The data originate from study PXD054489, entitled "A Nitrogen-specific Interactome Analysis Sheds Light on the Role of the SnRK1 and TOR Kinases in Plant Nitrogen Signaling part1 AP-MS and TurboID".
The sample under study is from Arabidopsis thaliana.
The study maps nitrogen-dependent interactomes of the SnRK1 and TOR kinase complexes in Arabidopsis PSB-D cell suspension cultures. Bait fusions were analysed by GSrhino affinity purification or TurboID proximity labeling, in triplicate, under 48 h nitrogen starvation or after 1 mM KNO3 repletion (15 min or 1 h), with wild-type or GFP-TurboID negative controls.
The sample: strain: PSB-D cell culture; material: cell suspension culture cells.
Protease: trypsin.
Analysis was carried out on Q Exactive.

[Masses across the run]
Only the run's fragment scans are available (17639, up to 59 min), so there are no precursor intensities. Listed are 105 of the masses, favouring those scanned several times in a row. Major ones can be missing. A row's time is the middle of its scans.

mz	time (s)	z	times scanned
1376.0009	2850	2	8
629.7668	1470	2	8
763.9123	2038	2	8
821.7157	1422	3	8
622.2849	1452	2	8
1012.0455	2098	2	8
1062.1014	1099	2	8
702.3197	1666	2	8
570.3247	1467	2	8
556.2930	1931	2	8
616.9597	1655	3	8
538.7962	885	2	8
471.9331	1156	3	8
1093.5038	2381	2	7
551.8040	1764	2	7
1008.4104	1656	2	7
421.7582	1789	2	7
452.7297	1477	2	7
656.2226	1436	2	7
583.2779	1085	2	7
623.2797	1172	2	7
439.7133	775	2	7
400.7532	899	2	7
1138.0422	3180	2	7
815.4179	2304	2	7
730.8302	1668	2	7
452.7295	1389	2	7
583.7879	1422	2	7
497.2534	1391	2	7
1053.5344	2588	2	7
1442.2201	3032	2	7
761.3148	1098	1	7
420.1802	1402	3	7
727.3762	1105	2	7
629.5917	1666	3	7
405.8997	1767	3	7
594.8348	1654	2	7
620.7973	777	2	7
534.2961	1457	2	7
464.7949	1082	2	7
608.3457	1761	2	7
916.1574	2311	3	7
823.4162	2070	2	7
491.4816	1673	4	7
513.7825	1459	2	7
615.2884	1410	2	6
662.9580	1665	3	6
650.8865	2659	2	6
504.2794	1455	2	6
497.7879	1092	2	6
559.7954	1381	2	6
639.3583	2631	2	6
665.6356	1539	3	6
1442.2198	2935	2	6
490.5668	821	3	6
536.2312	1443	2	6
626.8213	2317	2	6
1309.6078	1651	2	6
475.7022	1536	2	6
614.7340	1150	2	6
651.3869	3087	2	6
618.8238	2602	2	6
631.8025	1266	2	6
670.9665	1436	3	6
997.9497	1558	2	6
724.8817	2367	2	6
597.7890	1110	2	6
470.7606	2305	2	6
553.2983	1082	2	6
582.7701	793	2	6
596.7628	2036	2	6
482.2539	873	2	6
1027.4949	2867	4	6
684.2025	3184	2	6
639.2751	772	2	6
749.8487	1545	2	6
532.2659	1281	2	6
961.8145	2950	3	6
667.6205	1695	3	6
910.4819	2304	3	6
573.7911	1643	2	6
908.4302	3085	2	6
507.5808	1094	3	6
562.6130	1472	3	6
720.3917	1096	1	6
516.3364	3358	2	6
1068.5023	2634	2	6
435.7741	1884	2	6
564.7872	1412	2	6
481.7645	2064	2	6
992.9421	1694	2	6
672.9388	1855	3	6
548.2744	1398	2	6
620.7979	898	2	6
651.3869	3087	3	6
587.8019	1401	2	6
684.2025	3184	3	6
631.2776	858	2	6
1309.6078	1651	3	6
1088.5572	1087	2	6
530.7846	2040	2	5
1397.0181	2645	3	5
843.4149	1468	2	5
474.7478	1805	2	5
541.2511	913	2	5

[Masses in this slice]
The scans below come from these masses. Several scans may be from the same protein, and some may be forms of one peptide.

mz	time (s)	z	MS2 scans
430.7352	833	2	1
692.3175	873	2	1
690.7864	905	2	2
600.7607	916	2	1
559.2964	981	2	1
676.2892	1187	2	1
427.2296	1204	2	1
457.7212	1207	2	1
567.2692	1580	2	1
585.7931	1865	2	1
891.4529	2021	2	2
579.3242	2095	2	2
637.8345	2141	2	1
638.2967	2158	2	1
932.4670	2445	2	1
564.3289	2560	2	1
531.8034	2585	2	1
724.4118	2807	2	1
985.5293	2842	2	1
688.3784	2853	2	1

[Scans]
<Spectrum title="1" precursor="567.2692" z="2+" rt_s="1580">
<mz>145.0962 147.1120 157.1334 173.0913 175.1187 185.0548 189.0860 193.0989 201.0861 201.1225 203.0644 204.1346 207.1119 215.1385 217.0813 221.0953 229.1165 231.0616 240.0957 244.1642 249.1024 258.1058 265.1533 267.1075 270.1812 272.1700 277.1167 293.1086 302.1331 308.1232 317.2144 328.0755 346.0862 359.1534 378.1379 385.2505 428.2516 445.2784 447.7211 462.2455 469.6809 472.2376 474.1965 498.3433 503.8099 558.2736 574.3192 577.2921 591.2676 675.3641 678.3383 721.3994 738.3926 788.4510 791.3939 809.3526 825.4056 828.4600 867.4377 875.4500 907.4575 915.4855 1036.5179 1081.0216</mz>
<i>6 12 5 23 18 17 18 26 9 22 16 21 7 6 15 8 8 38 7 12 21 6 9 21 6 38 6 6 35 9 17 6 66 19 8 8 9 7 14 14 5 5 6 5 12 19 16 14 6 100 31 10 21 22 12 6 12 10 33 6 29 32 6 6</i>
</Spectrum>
Sequences that fit:
1. DDDITEQIGK	very high
Annotated peaks: 147.1120 -> y1; 204.1346 -> y2; 317.2144 -> y3; 445.2784 -> y4; 574.3192 -> y5; 675.3641 -> y6; 788.4510 -> y7; 231.0616 -> b2; 346.0862 -> b3; 428.2516 -> y4-NH3; 328.0755 -> b3-H2O; 203.0644 -> a2; 558.2736 -> parent-H2O²⁺; 359.1534 -> int TEQ; 472.2376 -> int ITEQ

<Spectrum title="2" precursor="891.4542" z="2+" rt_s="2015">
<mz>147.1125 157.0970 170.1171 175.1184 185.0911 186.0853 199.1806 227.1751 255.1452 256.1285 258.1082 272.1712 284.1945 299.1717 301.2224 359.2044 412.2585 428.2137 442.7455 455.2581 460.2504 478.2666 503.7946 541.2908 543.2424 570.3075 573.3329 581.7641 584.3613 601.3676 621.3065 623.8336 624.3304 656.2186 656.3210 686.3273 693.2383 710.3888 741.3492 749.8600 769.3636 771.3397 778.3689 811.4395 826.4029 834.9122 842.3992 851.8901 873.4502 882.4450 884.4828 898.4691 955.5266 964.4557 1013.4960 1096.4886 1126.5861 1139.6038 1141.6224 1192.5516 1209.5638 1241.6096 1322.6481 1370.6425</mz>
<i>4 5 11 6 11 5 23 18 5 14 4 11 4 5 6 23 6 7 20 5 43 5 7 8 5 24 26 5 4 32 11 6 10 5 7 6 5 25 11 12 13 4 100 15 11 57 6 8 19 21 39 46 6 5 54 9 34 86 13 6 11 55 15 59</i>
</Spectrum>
Sequences that fit:
1. ILGQEDLDSTHITSPR	very high
Annotated peaks: 175.1184 -> y1; 272.1712 -> y2; 359.2044 -> y3; 460.2504 -> y4; 573.3329 -> y5; 710.3888 -> y6; 811.4395 -> y7; 898.4691 -> y8; 1013.4960 -> y9; 1126.5861 -> y10; 1241.6096 -> y11; 621.3065 -> y11²⁺; 1370.6425 -> y12; 749.8600 -> y13²⁺; 778.3689 -> y14²⁺; 834.9122 -> y15²⁺; 227.1751 -> b2; 284.1945 -> b3; 412.2585 -> b4; 541.2908 -> b5; 656.3210 -> b6; 1209.5638 -> b11; 1322.6481 -> b12; 255.1452 -> y2-NH3; 741.3492 -> y13-NH3²⁺; 769.3636 -> y14-H2O²⁺; 826.4029 -> y15-NH3²⁺; 1192.5516 -> b11-NH3; 199.1806 -> a2; 882.4450 -> parent-H2O²⁺; 157.0970 -> int SP-CO; 185.0911 -> int SP; 186.0853 -> int GQ; 258.1082 -> int QE; 299.1717 -> int LGQ; 428.2137 -> int LGQE

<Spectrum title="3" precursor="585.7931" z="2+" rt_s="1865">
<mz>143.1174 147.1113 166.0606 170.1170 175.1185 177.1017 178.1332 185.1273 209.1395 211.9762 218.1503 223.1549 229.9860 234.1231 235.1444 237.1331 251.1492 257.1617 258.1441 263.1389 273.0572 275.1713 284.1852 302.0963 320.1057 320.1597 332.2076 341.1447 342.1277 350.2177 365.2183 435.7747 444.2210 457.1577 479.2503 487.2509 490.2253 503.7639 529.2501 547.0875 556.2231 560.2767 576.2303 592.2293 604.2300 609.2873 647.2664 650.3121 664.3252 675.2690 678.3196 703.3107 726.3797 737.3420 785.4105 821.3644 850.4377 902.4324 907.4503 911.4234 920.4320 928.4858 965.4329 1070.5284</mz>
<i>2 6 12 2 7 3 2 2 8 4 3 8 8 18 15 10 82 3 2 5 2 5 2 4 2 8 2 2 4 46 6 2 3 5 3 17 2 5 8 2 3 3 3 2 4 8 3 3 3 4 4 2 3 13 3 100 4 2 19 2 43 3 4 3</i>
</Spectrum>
Sequences that fit:
1. LHVPDEDFAK	very high
Annotated peaks: 147.1113 -> y1; 218.1503 -> y2; 365.2183 -> y3; 609.2873 -> y5; 821.3644 -> y7; 920.4320 -> y8; 529.2501 -> y9²⁺; 251.1492 -> b2; 350.2177 -> b3; 332.2076 -> b3-H2O; 223.1549 -> a2; 209.1395 -> int HV-CO; 237.1331 -> int HV; 342.1277 -> int PDE; 457.1577 -> int PDED

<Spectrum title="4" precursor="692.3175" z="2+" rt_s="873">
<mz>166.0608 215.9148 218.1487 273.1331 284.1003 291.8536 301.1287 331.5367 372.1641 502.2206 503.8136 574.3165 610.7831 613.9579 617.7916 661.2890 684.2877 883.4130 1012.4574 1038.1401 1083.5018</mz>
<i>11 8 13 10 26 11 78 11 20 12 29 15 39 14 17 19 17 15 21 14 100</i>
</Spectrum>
Sequences that fit:
1. YHAEGHDLQDAK	very high
Annotated peaks: 218.1487 -> y2; 574.3165 -> y5; 1012.4574 -> y9; 1083.5018 -> y10; 610.7831 -> y11²⁺; 301.1287 -> b2; 372.1641 -> b3; 273.1331 -> a2

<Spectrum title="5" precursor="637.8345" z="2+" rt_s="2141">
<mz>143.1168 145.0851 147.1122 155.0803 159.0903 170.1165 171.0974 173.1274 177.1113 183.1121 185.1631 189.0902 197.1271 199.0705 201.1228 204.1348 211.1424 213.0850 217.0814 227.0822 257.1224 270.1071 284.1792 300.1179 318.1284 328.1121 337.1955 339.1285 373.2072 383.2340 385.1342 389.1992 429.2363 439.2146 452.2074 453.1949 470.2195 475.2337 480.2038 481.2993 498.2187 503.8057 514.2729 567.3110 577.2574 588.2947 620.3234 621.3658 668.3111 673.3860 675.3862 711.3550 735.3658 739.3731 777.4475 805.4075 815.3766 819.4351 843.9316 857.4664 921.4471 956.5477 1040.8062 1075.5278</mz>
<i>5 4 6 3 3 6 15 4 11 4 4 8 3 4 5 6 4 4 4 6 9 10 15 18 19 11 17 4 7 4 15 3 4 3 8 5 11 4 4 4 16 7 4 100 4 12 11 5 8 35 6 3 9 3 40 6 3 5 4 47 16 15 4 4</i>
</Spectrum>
Sequences that fit:
1. GPDDLPIPPPEK	very high
Annotated peaks: 147.1122 -> y1; 373.2072 -> y3; 567.3110 -> y5; 777.4475 -> y7; 155.0803 -> b2; 270.1071 -> b3; 385.1342 -> b4; 498.2187 -> b5; 805.4075 -> b8; 480.2038 -> b5-H2O; 577.2574 -> b6-H2O; 470.2195 -> a5; 328.1121 -> int PDD

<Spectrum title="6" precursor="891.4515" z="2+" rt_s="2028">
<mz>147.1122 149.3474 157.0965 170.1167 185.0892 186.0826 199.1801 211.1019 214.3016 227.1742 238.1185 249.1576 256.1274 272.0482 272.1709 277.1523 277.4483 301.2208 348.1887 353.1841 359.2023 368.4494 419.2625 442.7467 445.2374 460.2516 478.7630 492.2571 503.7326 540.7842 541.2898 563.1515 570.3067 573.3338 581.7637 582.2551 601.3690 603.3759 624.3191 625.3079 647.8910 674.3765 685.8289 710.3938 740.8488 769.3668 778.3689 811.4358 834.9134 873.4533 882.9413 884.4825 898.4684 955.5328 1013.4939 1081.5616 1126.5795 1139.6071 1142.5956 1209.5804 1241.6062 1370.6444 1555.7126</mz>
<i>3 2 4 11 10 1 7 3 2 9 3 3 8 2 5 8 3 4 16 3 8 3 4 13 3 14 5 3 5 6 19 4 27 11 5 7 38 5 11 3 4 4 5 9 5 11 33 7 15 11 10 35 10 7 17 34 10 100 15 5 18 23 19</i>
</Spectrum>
Same precursor as scan 2 and at about the same time. Shared peaks include that scan's y7, y8, y9, y10, y11, y12, y14²⁺ and y15²⁺.
Sequences that fit:
1. ILGQEDLDSTHITSPR	very high
Annotated peaks: 272.1709 -> y2; 359.2023 -> y3; 460.2516 -> y4; 573.3338 -> y5; 710.3938 -> y6; 811.4358 -> y7; 898.4684 -> y8; 1013.4939 -> y9; 1126.5795 -> y10; 1241.6062 -> y11; 1370.6444 -> y12; 685.8289 -> y12²⁺; 1555.7126 -> y14; 778.3689 -> y14²⁺; 834.9134 -> y15²⁺; 227.1742 -> b2; 541.2898 -> b5; 1209.5804 -> b11; 740.8488 -> y13-H2O²⁺; 769.3668 -> y14-H2O²⁺; 199.1801 -> a2; 882.9413 -> parent-NH3²⁺

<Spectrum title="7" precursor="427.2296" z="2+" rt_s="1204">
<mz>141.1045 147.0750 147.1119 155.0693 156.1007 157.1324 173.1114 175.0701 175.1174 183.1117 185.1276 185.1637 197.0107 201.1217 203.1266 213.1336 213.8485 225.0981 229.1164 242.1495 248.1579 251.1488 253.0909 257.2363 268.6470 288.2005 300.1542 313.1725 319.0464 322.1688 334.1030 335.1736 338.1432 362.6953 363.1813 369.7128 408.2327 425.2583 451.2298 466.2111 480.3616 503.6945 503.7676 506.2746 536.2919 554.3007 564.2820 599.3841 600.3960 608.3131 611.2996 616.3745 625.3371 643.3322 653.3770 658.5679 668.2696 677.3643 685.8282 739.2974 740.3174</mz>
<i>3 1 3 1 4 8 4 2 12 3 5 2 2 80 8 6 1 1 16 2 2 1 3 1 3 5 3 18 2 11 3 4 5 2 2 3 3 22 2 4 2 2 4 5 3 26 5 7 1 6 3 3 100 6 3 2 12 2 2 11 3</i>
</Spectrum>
Sequences that fit:
1. DIAEHLR	very high
Annotated peaks: 175.1174 -> y1; 288.2005 -> y2; 425.2583 -> y3; 554.3007 -> y4; 625.3371 -> y5; 313.1725 -> y5²⁺; 369.7128 -> y6²⁺; 229.1164 -> b2; 300.1542 -> b3; 408.2327 -> y3-NH3; 536.2919 -> y4-H2O; 268.6470 -> y4-H2O²⁺; 608.3131 -> y5-NH3; 201.1217 -> a2; 157.1324 -> int IA-CO; 185.1276 -> int IA; 251.1488 -> int HL; 338.1432 -> int AEH; 451.2298 -> int IAEH

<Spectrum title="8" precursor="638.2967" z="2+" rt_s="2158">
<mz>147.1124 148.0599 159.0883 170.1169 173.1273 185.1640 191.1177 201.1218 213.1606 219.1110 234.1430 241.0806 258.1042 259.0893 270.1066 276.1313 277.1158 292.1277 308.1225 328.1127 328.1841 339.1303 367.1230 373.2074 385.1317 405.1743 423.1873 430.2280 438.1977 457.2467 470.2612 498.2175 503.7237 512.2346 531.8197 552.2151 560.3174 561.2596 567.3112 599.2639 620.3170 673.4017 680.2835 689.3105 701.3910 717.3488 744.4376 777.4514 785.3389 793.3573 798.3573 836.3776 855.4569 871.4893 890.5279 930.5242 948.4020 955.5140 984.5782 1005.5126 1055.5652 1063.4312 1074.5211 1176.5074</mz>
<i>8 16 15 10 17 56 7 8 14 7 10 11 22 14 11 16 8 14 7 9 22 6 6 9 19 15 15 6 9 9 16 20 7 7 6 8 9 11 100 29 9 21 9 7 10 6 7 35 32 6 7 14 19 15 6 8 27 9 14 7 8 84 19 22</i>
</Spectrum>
Sequences that fit:
1. VLDYWSYDSK	very high
Annotated peaks: 147.1124 -> y1; 234.1430 -> y2; 512.2346 -> y4; 599.2639 -> y5; 785.3389 -> y6; 948.4020 -> y7; 1063.4312 -> y8; 1176.5074 -> y9; 213.1606 -> b2; 328.1841 -> b3; 185.1640 -> a2; 159.0883 -> W immonium

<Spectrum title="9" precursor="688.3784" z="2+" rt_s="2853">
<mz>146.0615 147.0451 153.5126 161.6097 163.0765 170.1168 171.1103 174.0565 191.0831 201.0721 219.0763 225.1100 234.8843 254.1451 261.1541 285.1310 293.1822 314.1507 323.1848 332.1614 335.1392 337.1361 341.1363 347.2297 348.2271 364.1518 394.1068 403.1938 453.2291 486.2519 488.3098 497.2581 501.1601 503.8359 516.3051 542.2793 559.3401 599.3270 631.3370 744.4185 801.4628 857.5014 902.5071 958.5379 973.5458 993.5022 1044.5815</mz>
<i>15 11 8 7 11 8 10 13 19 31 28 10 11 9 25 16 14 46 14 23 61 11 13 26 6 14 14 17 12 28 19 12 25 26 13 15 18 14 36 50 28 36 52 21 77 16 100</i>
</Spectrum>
Sequences that fit:
1. MSIAATLEAIIDK	very high
Annotated peaks: 488.3098 -> y4; 559.3401 -> y5; 801.4628 -> y7; 902.5071 -> y8; 973.5458 -> y9; 1044.5815 -> y10; 219.0763 -> b2; 332.1614 -> b3; 403.1938 -> b4; 314.1507 -> b3-H2O; 191.0831 -> a2

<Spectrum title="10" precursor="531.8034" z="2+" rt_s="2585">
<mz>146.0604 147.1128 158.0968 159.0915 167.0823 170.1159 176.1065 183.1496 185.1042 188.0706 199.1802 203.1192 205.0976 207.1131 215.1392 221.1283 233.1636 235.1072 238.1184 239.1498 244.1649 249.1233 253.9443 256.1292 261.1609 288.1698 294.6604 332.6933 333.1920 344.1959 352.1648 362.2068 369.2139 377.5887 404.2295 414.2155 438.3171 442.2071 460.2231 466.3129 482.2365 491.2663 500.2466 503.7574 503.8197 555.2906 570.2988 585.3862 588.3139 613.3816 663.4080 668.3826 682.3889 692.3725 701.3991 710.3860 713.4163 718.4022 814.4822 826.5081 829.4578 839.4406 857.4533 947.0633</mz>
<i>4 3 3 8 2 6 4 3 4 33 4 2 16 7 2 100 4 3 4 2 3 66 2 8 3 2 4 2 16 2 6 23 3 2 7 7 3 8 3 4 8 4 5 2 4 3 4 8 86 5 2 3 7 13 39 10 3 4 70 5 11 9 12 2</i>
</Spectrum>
Sequences that fit:
1. TFLLPSAWK	very high
Annotated peaks: 147.1128 -> y1; 333.1920 -> y2; 404.2295 -> y3; 491.2663 -> y4; 588.3139 -> y5; 294.6604 -> y5²⁺; 701.3991 -> y6; 814.4822 -> y7; 249.1233 -> b2; 362.2068 -> b3; 570.2988 -> y5-H2O; 344.1959 -> b3-H2O; 221.1283 -> a2; 233.1636 -> int FL-CO; 238.1184 -> int PSA-H2O; 256.1292 -> int PSA; 261.1609 -> int FL; 369.2139 -> int LPSA; 442.2071 -> int PSAW; 159.0915 -> W immonium

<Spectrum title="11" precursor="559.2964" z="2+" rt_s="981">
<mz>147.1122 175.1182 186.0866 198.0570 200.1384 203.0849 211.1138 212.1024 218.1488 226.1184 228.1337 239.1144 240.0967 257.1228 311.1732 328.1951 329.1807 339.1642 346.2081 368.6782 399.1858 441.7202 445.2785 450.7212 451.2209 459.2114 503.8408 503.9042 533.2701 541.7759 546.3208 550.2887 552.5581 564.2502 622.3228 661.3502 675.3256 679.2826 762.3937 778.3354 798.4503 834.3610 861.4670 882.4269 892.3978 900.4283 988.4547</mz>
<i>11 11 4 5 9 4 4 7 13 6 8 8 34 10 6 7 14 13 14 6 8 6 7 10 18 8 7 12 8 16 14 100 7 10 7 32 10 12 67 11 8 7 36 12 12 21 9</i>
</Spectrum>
Sequences that fit:
1. QQVTDTVQAK	very high
Annotated peaks: 147.1122 -> y1; 218.1488 -> y2; 346.2081 -> y3; 445.2785 -> y4; 546.3208 -> y5; 661.3502 -> y6; 762.3937 -> y7; 861.4670 -> y8; 257.1228 -> b2; 900.4283 -> b8; 200.1384 -> y2-H2O; 329.1807 -> y3-NH3; 239.1144 -> b2-H2O; 240.0967 -> b2-NH3; 339.1642 -> b3-NH3; 882.4269 -> b8-H2O; 328.1951 -> a3; 550.2887 -> parent-H2O²⁺; 228.1337 -> int QV

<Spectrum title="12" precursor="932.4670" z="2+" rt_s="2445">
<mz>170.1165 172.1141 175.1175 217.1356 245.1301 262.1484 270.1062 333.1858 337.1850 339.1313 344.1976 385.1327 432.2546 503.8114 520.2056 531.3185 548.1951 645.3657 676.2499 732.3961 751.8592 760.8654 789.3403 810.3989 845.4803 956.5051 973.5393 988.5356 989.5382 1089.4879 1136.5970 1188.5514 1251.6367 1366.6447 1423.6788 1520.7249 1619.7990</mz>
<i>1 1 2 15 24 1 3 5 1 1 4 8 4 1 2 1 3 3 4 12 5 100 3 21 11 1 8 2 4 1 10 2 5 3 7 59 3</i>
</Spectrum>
Sequences that fit:
1. MIVPGDDYQLSNVVASR	very high
Annotated peaks: 175.1175 -> y1; 262.1484 -> y2; 333.1858 -> y3; 432.2546 -> y4; 531.3185 -> y5; 645.3657 -> y6; 732.3961 -> y7; 845.4803 -> y8; 973.5393 -> y9; 1136.5970 -> y10; 1251.6367 -> y11; 1366.6447 -> y12; 1423.6788 -> y13; 1520.7249 -> y14; 760.8654 -> y14²⁺; 1619.7990 -> y15; 810.3989 -> y15²⁺; 245.1301 -> b2; 344.1976 -> b3; 956.5051 -> y9-NH3; 751.8592 -> y14-H2O²⁺; 217.1356 -> a2; 270.1062 -> int PGD; 385.1327 -> int PGDD; 548.1951 -> int PGDDY; 676.2499 -> int PGDDYQ

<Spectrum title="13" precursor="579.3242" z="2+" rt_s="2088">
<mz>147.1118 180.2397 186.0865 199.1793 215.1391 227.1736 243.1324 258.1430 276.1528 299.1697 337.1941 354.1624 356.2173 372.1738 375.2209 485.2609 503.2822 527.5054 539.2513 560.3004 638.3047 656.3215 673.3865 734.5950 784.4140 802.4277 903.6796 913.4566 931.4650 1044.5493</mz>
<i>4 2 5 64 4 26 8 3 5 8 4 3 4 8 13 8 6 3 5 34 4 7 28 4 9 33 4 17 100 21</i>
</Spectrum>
Sequences that fit:
1. LLEVAVEQEK	very high
Annotated peaks: 147.1118 -> y1; 276.1528 -> y2; 802.4277 -> y7; 931.4650 -> y8; 1044.5493 -> y9; 227.1736 -> b2; 356.2173 -> b3; 258.1430 -> y2-H2O; 784.4140 -> y7-H2O; 913.4566 -> y8-H2O; 199.1793 -> a2; 215.1391 -> int LE-CO; 243.1324 -> int LE

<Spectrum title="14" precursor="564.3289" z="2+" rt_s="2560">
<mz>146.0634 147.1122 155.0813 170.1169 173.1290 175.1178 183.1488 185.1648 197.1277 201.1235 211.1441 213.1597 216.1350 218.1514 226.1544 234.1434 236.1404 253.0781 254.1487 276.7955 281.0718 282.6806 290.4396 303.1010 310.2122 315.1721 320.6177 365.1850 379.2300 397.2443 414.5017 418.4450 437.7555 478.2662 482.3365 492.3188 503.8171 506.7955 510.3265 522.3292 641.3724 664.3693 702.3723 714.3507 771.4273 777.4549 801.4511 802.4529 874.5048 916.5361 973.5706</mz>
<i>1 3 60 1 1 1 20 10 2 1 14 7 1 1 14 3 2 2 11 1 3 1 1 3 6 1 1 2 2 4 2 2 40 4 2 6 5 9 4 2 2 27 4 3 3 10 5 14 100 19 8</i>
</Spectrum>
Sequences that fit:
1. GPVPIVSLMSK	very high
Annotated peaks: 147.1122 -> y1; 234.1434 -> y2; 365.1850 -> y3; 478.2662 -> y4; 664.3693 -> y6; 777.4549 -> y7; 874.5048 -> y8; 437.7555 -> y8²⁺; 973.5706 -> y9; 155.0813 -> b2; 254.1487 -> b3; 216.1350 -> y2-H2O; 236.1404 -> b3-H2O; 226.1544 -> a3; 173.1290 -> int SL-CO; 183.1488 -> int PI-CO; 185.1648 -> int IV-CO; 197.1277 -> int PV; 201.1235 -> int SL; 211.1441 -> int PI; 213.1597 -> int IV; 310.2122 -> int VPI; 397.2443 -> int PIVS; 510.3265 -> int PIVSL

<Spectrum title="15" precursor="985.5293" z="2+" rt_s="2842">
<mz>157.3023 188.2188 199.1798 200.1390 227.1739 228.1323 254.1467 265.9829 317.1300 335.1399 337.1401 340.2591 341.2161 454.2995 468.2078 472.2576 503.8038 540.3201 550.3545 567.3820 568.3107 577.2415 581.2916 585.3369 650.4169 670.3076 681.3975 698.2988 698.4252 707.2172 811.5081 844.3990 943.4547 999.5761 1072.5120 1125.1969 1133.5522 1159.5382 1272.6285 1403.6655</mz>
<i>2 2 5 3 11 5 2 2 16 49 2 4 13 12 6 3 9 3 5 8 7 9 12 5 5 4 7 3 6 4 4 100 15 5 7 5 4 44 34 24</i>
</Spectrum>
Sequences that fit:
1. LLLNLMLSEVPGIGEDEK	very high
Annotated peaks: 577.2415 -> y5; 844.3990 -> y8; 943.4547 -> y9; 1072.5120 -> y10; 1159.5382 -> y11; 1272.6285 -> y12; 1403.6655 -> y13; 227.1739 -> b2; 340.2591 -> b3; 454.2995 -> b4; 567.3820 -> b5; 698.4252 -> b6; 811.5081 -> b7; 550.3545 -> b5-NH3; 681.3975 -> b6-NH3; 199.1798 -> a2; 200.1390 -> int LN-CO; 228.1323 -> int LN; 254.1467 -> int VPG; 341.2161 -> int LLN; 472.2576 -> int LNLM

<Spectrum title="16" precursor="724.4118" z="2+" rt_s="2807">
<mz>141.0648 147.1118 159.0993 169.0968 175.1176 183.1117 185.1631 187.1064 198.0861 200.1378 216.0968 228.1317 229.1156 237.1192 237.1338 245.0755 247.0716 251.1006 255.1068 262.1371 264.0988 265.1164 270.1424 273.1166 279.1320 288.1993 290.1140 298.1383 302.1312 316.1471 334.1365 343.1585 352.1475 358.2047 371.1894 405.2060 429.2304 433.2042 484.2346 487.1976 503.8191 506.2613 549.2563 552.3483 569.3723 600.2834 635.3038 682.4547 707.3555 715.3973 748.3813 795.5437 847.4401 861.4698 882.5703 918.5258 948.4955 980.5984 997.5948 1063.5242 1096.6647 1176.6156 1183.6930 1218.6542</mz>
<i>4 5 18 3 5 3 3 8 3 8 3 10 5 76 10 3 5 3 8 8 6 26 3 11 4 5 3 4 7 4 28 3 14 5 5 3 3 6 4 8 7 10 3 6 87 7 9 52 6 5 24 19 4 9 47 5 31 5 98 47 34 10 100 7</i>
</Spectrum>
Sequences that fit:
1. TYSVDSLLPALLR	very high
Annotated peaks: 175.1176 -> y1; 288.1993 -> y2; 569.3723 -> y5; 682.4547 -> y6; 795.5437 -> y7; 882.5703 -> y8; 997.5948 -> y9; 1096.6647 -> y10; 1183.6930 -> y11; 265.1164 -> b2; 352.1475 -> b3; 552.3483 -> y5-NH3; 334.1365 -> b3-H2O; 433.2042 -> b4-H2O; 237.1192 -> a2; 715.3973 -> parent-H2O²⁺; 169.0968 -> int PA; 187.1064 -> int SV; 251.1006 -> int YS; 298.1383 -> int DSL-H2O; 302.1312 -> int SVD; 316.1471 -> int DSL; 429.2304 -> int DSLL

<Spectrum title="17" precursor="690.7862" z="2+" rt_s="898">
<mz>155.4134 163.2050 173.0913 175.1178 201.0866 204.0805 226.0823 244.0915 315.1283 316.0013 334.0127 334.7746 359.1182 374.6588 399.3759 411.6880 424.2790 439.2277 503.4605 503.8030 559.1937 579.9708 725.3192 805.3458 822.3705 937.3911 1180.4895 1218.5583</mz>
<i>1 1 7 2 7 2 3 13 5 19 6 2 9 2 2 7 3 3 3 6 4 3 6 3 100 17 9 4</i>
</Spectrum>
Sequences that fit:
1. AENEDPGNDTYR	very high
Annotated peaks: 175.1178 -> y1; 439.2277 -> y3; 725.3192 -> y6; 822.3705 -> y7; 411.6880 -> y7²⁺; 937.3911 -> y8; 1180.4895 -> y10; 201.0866 -> b2; 315.1283 -> b3; 559.1937 -> b5; 805.3458 -> y7-NH3; 173.0913 -> a2; 226.0823 -> int EN-H2O; 244.0915 -> int EN; 359.1182 -> int NED

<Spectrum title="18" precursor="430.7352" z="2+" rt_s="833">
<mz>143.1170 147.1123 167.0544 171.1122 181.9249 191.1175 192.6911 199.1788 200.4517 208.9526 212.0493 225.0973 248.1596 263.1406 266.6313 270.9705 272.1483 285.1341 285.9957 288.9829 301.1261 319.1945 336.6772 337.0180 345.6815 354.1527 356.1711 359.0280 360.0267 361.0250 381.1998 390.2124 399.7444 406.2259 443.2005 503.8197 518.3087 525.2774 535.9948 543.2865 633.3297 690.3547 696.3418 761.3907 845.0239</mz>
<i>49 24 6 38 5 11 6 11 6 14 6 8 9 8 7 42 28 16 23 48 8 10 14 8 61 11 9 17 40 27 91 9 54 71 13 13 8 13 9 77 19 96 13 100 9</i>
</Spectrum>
Sequences that fit:
1. VAFHSATK	very high
Annotated peaks: 147.1123 -> y1; 248.1596 -> y2; 319.1945 -> y3; 406.2259 -> y4; 543.2865 -> y5; 272.1483 -> y5²⁺; 690.3547 -> y6; 345.6815 -> y6²⁺; 761.3907 -> y7; 381.1998 -> y7²⁺; 171.1122 -> b2; 525.2774 -> y5-H2O; 263.1406 -> y5-H2O²⁺; 336.6772 -> y6-H2O²⁺; 696.3418 -> b7-H2O; 143.1170 -> a2; 225.0973 -> int HS; 285.1341 -> int FH; 356.1711 -> int AFH; 443.2005 -> int AFHS

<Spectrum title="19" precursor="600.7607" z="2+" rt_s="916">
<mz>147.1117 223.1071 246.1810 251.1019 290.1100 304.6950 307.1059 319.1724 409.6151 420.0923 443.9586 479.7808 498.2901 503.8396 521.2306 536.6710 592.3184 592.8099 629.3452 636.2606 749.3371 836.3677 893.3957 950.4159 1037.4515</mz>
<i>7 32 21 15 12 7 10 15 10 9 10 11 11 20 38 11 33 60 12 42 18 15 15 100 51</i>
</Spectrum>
Sequences that fit:
1. YSGGSIDSDSGR	very high
Annotated peaks: 319.1724 -> y3; 521.2306 -> y5; 636.2606 -> y6; 749.3371 -> y7; 836.3677 -> y8; 893.3957 -> y9; 950.4159 -> y10; 1037.4515 -> y11; 251.1019 -> b2; 290.1100 -> b3-H2O; 223.1071 -> a2

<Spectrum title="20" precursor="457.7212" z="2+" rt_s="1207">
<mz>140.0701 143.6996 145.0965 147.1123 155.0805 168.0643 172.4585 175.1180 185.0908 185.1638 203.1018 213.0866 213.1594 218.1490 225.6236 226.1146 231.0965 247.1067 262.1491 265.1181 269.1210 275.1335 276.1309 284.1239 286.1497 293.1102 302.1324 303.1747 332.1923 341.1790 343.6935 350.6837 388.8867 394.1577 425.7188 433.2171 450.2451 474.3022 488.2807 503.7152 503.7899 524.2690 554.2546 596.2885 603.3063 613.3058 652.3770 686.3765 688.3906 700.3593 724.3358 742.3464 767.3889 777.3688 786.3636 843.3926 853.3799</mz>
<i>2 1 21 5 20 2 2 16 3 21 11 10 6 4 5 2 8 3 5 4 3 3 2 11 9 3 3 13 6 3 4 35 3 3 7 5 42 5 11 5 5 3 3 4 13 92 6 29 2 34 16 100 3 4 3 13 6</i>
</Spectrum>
Sequences that fit:
1. ATEYFQR	very high
Annotated peaks: 175.1180 -> y1; 303.1747 -> y2; 450.2451 -> y3; 613.3058 -> y4; 742.3464 -> y5; 843.3926 -> y6; 302.1324 -> b3; 286.1497 -> y2-NH3; 433.2171 -> y3-NH3; 724.3358 -> y5-H2O; 155.0805 -> b2-H2O; 284.1239 -> b3-H2O; 145.0965 -> a2; 203.1018 -> int TE-CO; 213.0866 -> int TE-H2O; 231.0965 -> int TE; 265.1181 -> int EY-CO; 276.1309 -> int FQ; 293.1102 -> int EY; 394.1577 -> int TEY

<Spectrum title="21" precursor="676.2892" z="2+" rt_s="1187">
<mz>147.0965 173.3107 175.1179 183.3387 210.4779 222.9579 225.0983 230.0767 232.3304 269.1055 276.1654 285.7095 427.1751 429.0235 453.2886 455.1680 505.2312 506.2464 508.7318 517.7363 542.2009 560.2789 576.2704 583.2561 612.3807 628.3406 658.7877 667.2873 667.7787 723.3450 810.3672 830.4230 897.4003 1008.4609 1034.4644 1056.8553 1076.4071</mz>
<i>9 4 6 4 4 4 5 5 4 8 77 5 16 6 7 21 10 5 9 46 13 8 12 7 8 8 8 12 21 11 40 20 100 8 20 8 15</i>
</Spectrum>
Sequences that fit:
1. DAMHSSFAGGDTR	very high
Annotated peaks: 175.1179 -> y1; 276.1654 -> y2; 505.2312 -> y5; 576.2704 -> y6; 723.3450 -> y7; 810.3672 -> y8; 897.4003 -> y9; 1034.4644 -> y10; 517.7363 -> y10²⁺; 583.2561 -> y11²⁺; 455.1680 -> b4; 542.2009 -> b5; 1076.4071 -> b11; 508.7318 -> y10-H2O²⁺; 427.1751 -> a4; 667.2873 -> parent-H2O²⁺; 667.7787 -> parent-NH3²⁺; 225.0983 -> int HS; 230.0767 -> int GGD; 269.1055 -> int MH

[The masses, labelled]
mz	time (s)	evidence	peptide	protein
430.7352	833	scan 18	VAFHSATK	UBP13
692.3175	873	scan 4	YHAEGHDLQDAK	UBP13
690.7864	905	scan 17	AENEDPGNDTYR	TOM20-2
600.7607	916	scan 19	YSGGSIDSDSGR	CLASP
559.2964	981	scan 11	QQVTDTVQAK	NDA1
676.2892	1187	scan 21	DAMHSSFAGGDTR	PWO1
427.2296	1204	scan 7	DIAEHLR	UBP13 (or a close relative)
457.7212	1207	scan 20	ATEYFQR	TOM20-2
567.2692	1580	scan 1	DDDITEQIGK	UBP13
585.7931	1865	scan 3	LHVPDEDFAK	UBP13
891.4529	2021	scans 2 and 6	ILGQEDLDSTHITSPR	PWO1
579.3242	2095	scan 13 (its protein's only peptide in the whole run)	LLEVAVEQEK	At4g13160 (Q9SVR1) (rests on one peptide)
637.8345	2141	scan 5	GPDDLPIPPPEK	UBP13
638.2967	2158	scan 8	VLDYWSYDSK	UBP13 (or a close relative)
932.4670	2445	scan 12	MIVPGDDYQLSNVVASR	PWO1
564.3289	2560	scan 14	GPVPIVSLMSK	PWO1
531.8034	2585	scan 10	TFLLPSAWK	PWO1
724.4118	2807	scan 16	TYSVDSLLPALLR	CLASP
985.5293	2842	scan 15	LLLNLMLSEVPGIGEDEK	NDA1
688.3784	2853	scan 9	MSIAATLEAIIDK	Phospholipase-like protein (PEARLI 4) family protein (A0A178VRL8)

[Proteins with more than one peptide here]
- Scans 1, 3, 4, 5, 7, 8 and 18: 7 peptides of Ubiquitin C-terminal hydrolase 13 (UBP13, Q84WU2). These scans cover residues 183-192, 364-375, 536-542, 573-582, 675-686, 904-911 and 1039-1048 of its 1115 residues. 2 of the peptides could also come from a close relative.
- Scans 2, 6, 10, 12, 14 and 21: 5 peptides of T17B22.17 protein (PWO1, Q9M9N3). These scans cover residues 31-46, 281-293, 462-478, 545-555 and 596-604 of its 769 residues.
- Scans 11 and 15: 2 peptides of Internal alternative NAD(P)H-ubiquinone oxidoreductase A1, mitochondrial (NDA1, Q8GWA1). These scans cover residues 41-50 and 221-238 of its 510 residues.
- Scans 16 and 19: 2 peptides of CLIP-associated protein (CLASP, Q8RWY6). These scans cover residues 907-919 and 1068-1079 of its 1439 residues.
- Scans 17 and 20: 2 peptides of Mitochondrial import receptor subunit TOM20-2 (TOM20-2, P82873). These scans cover residues 106-124 of its 210 residues.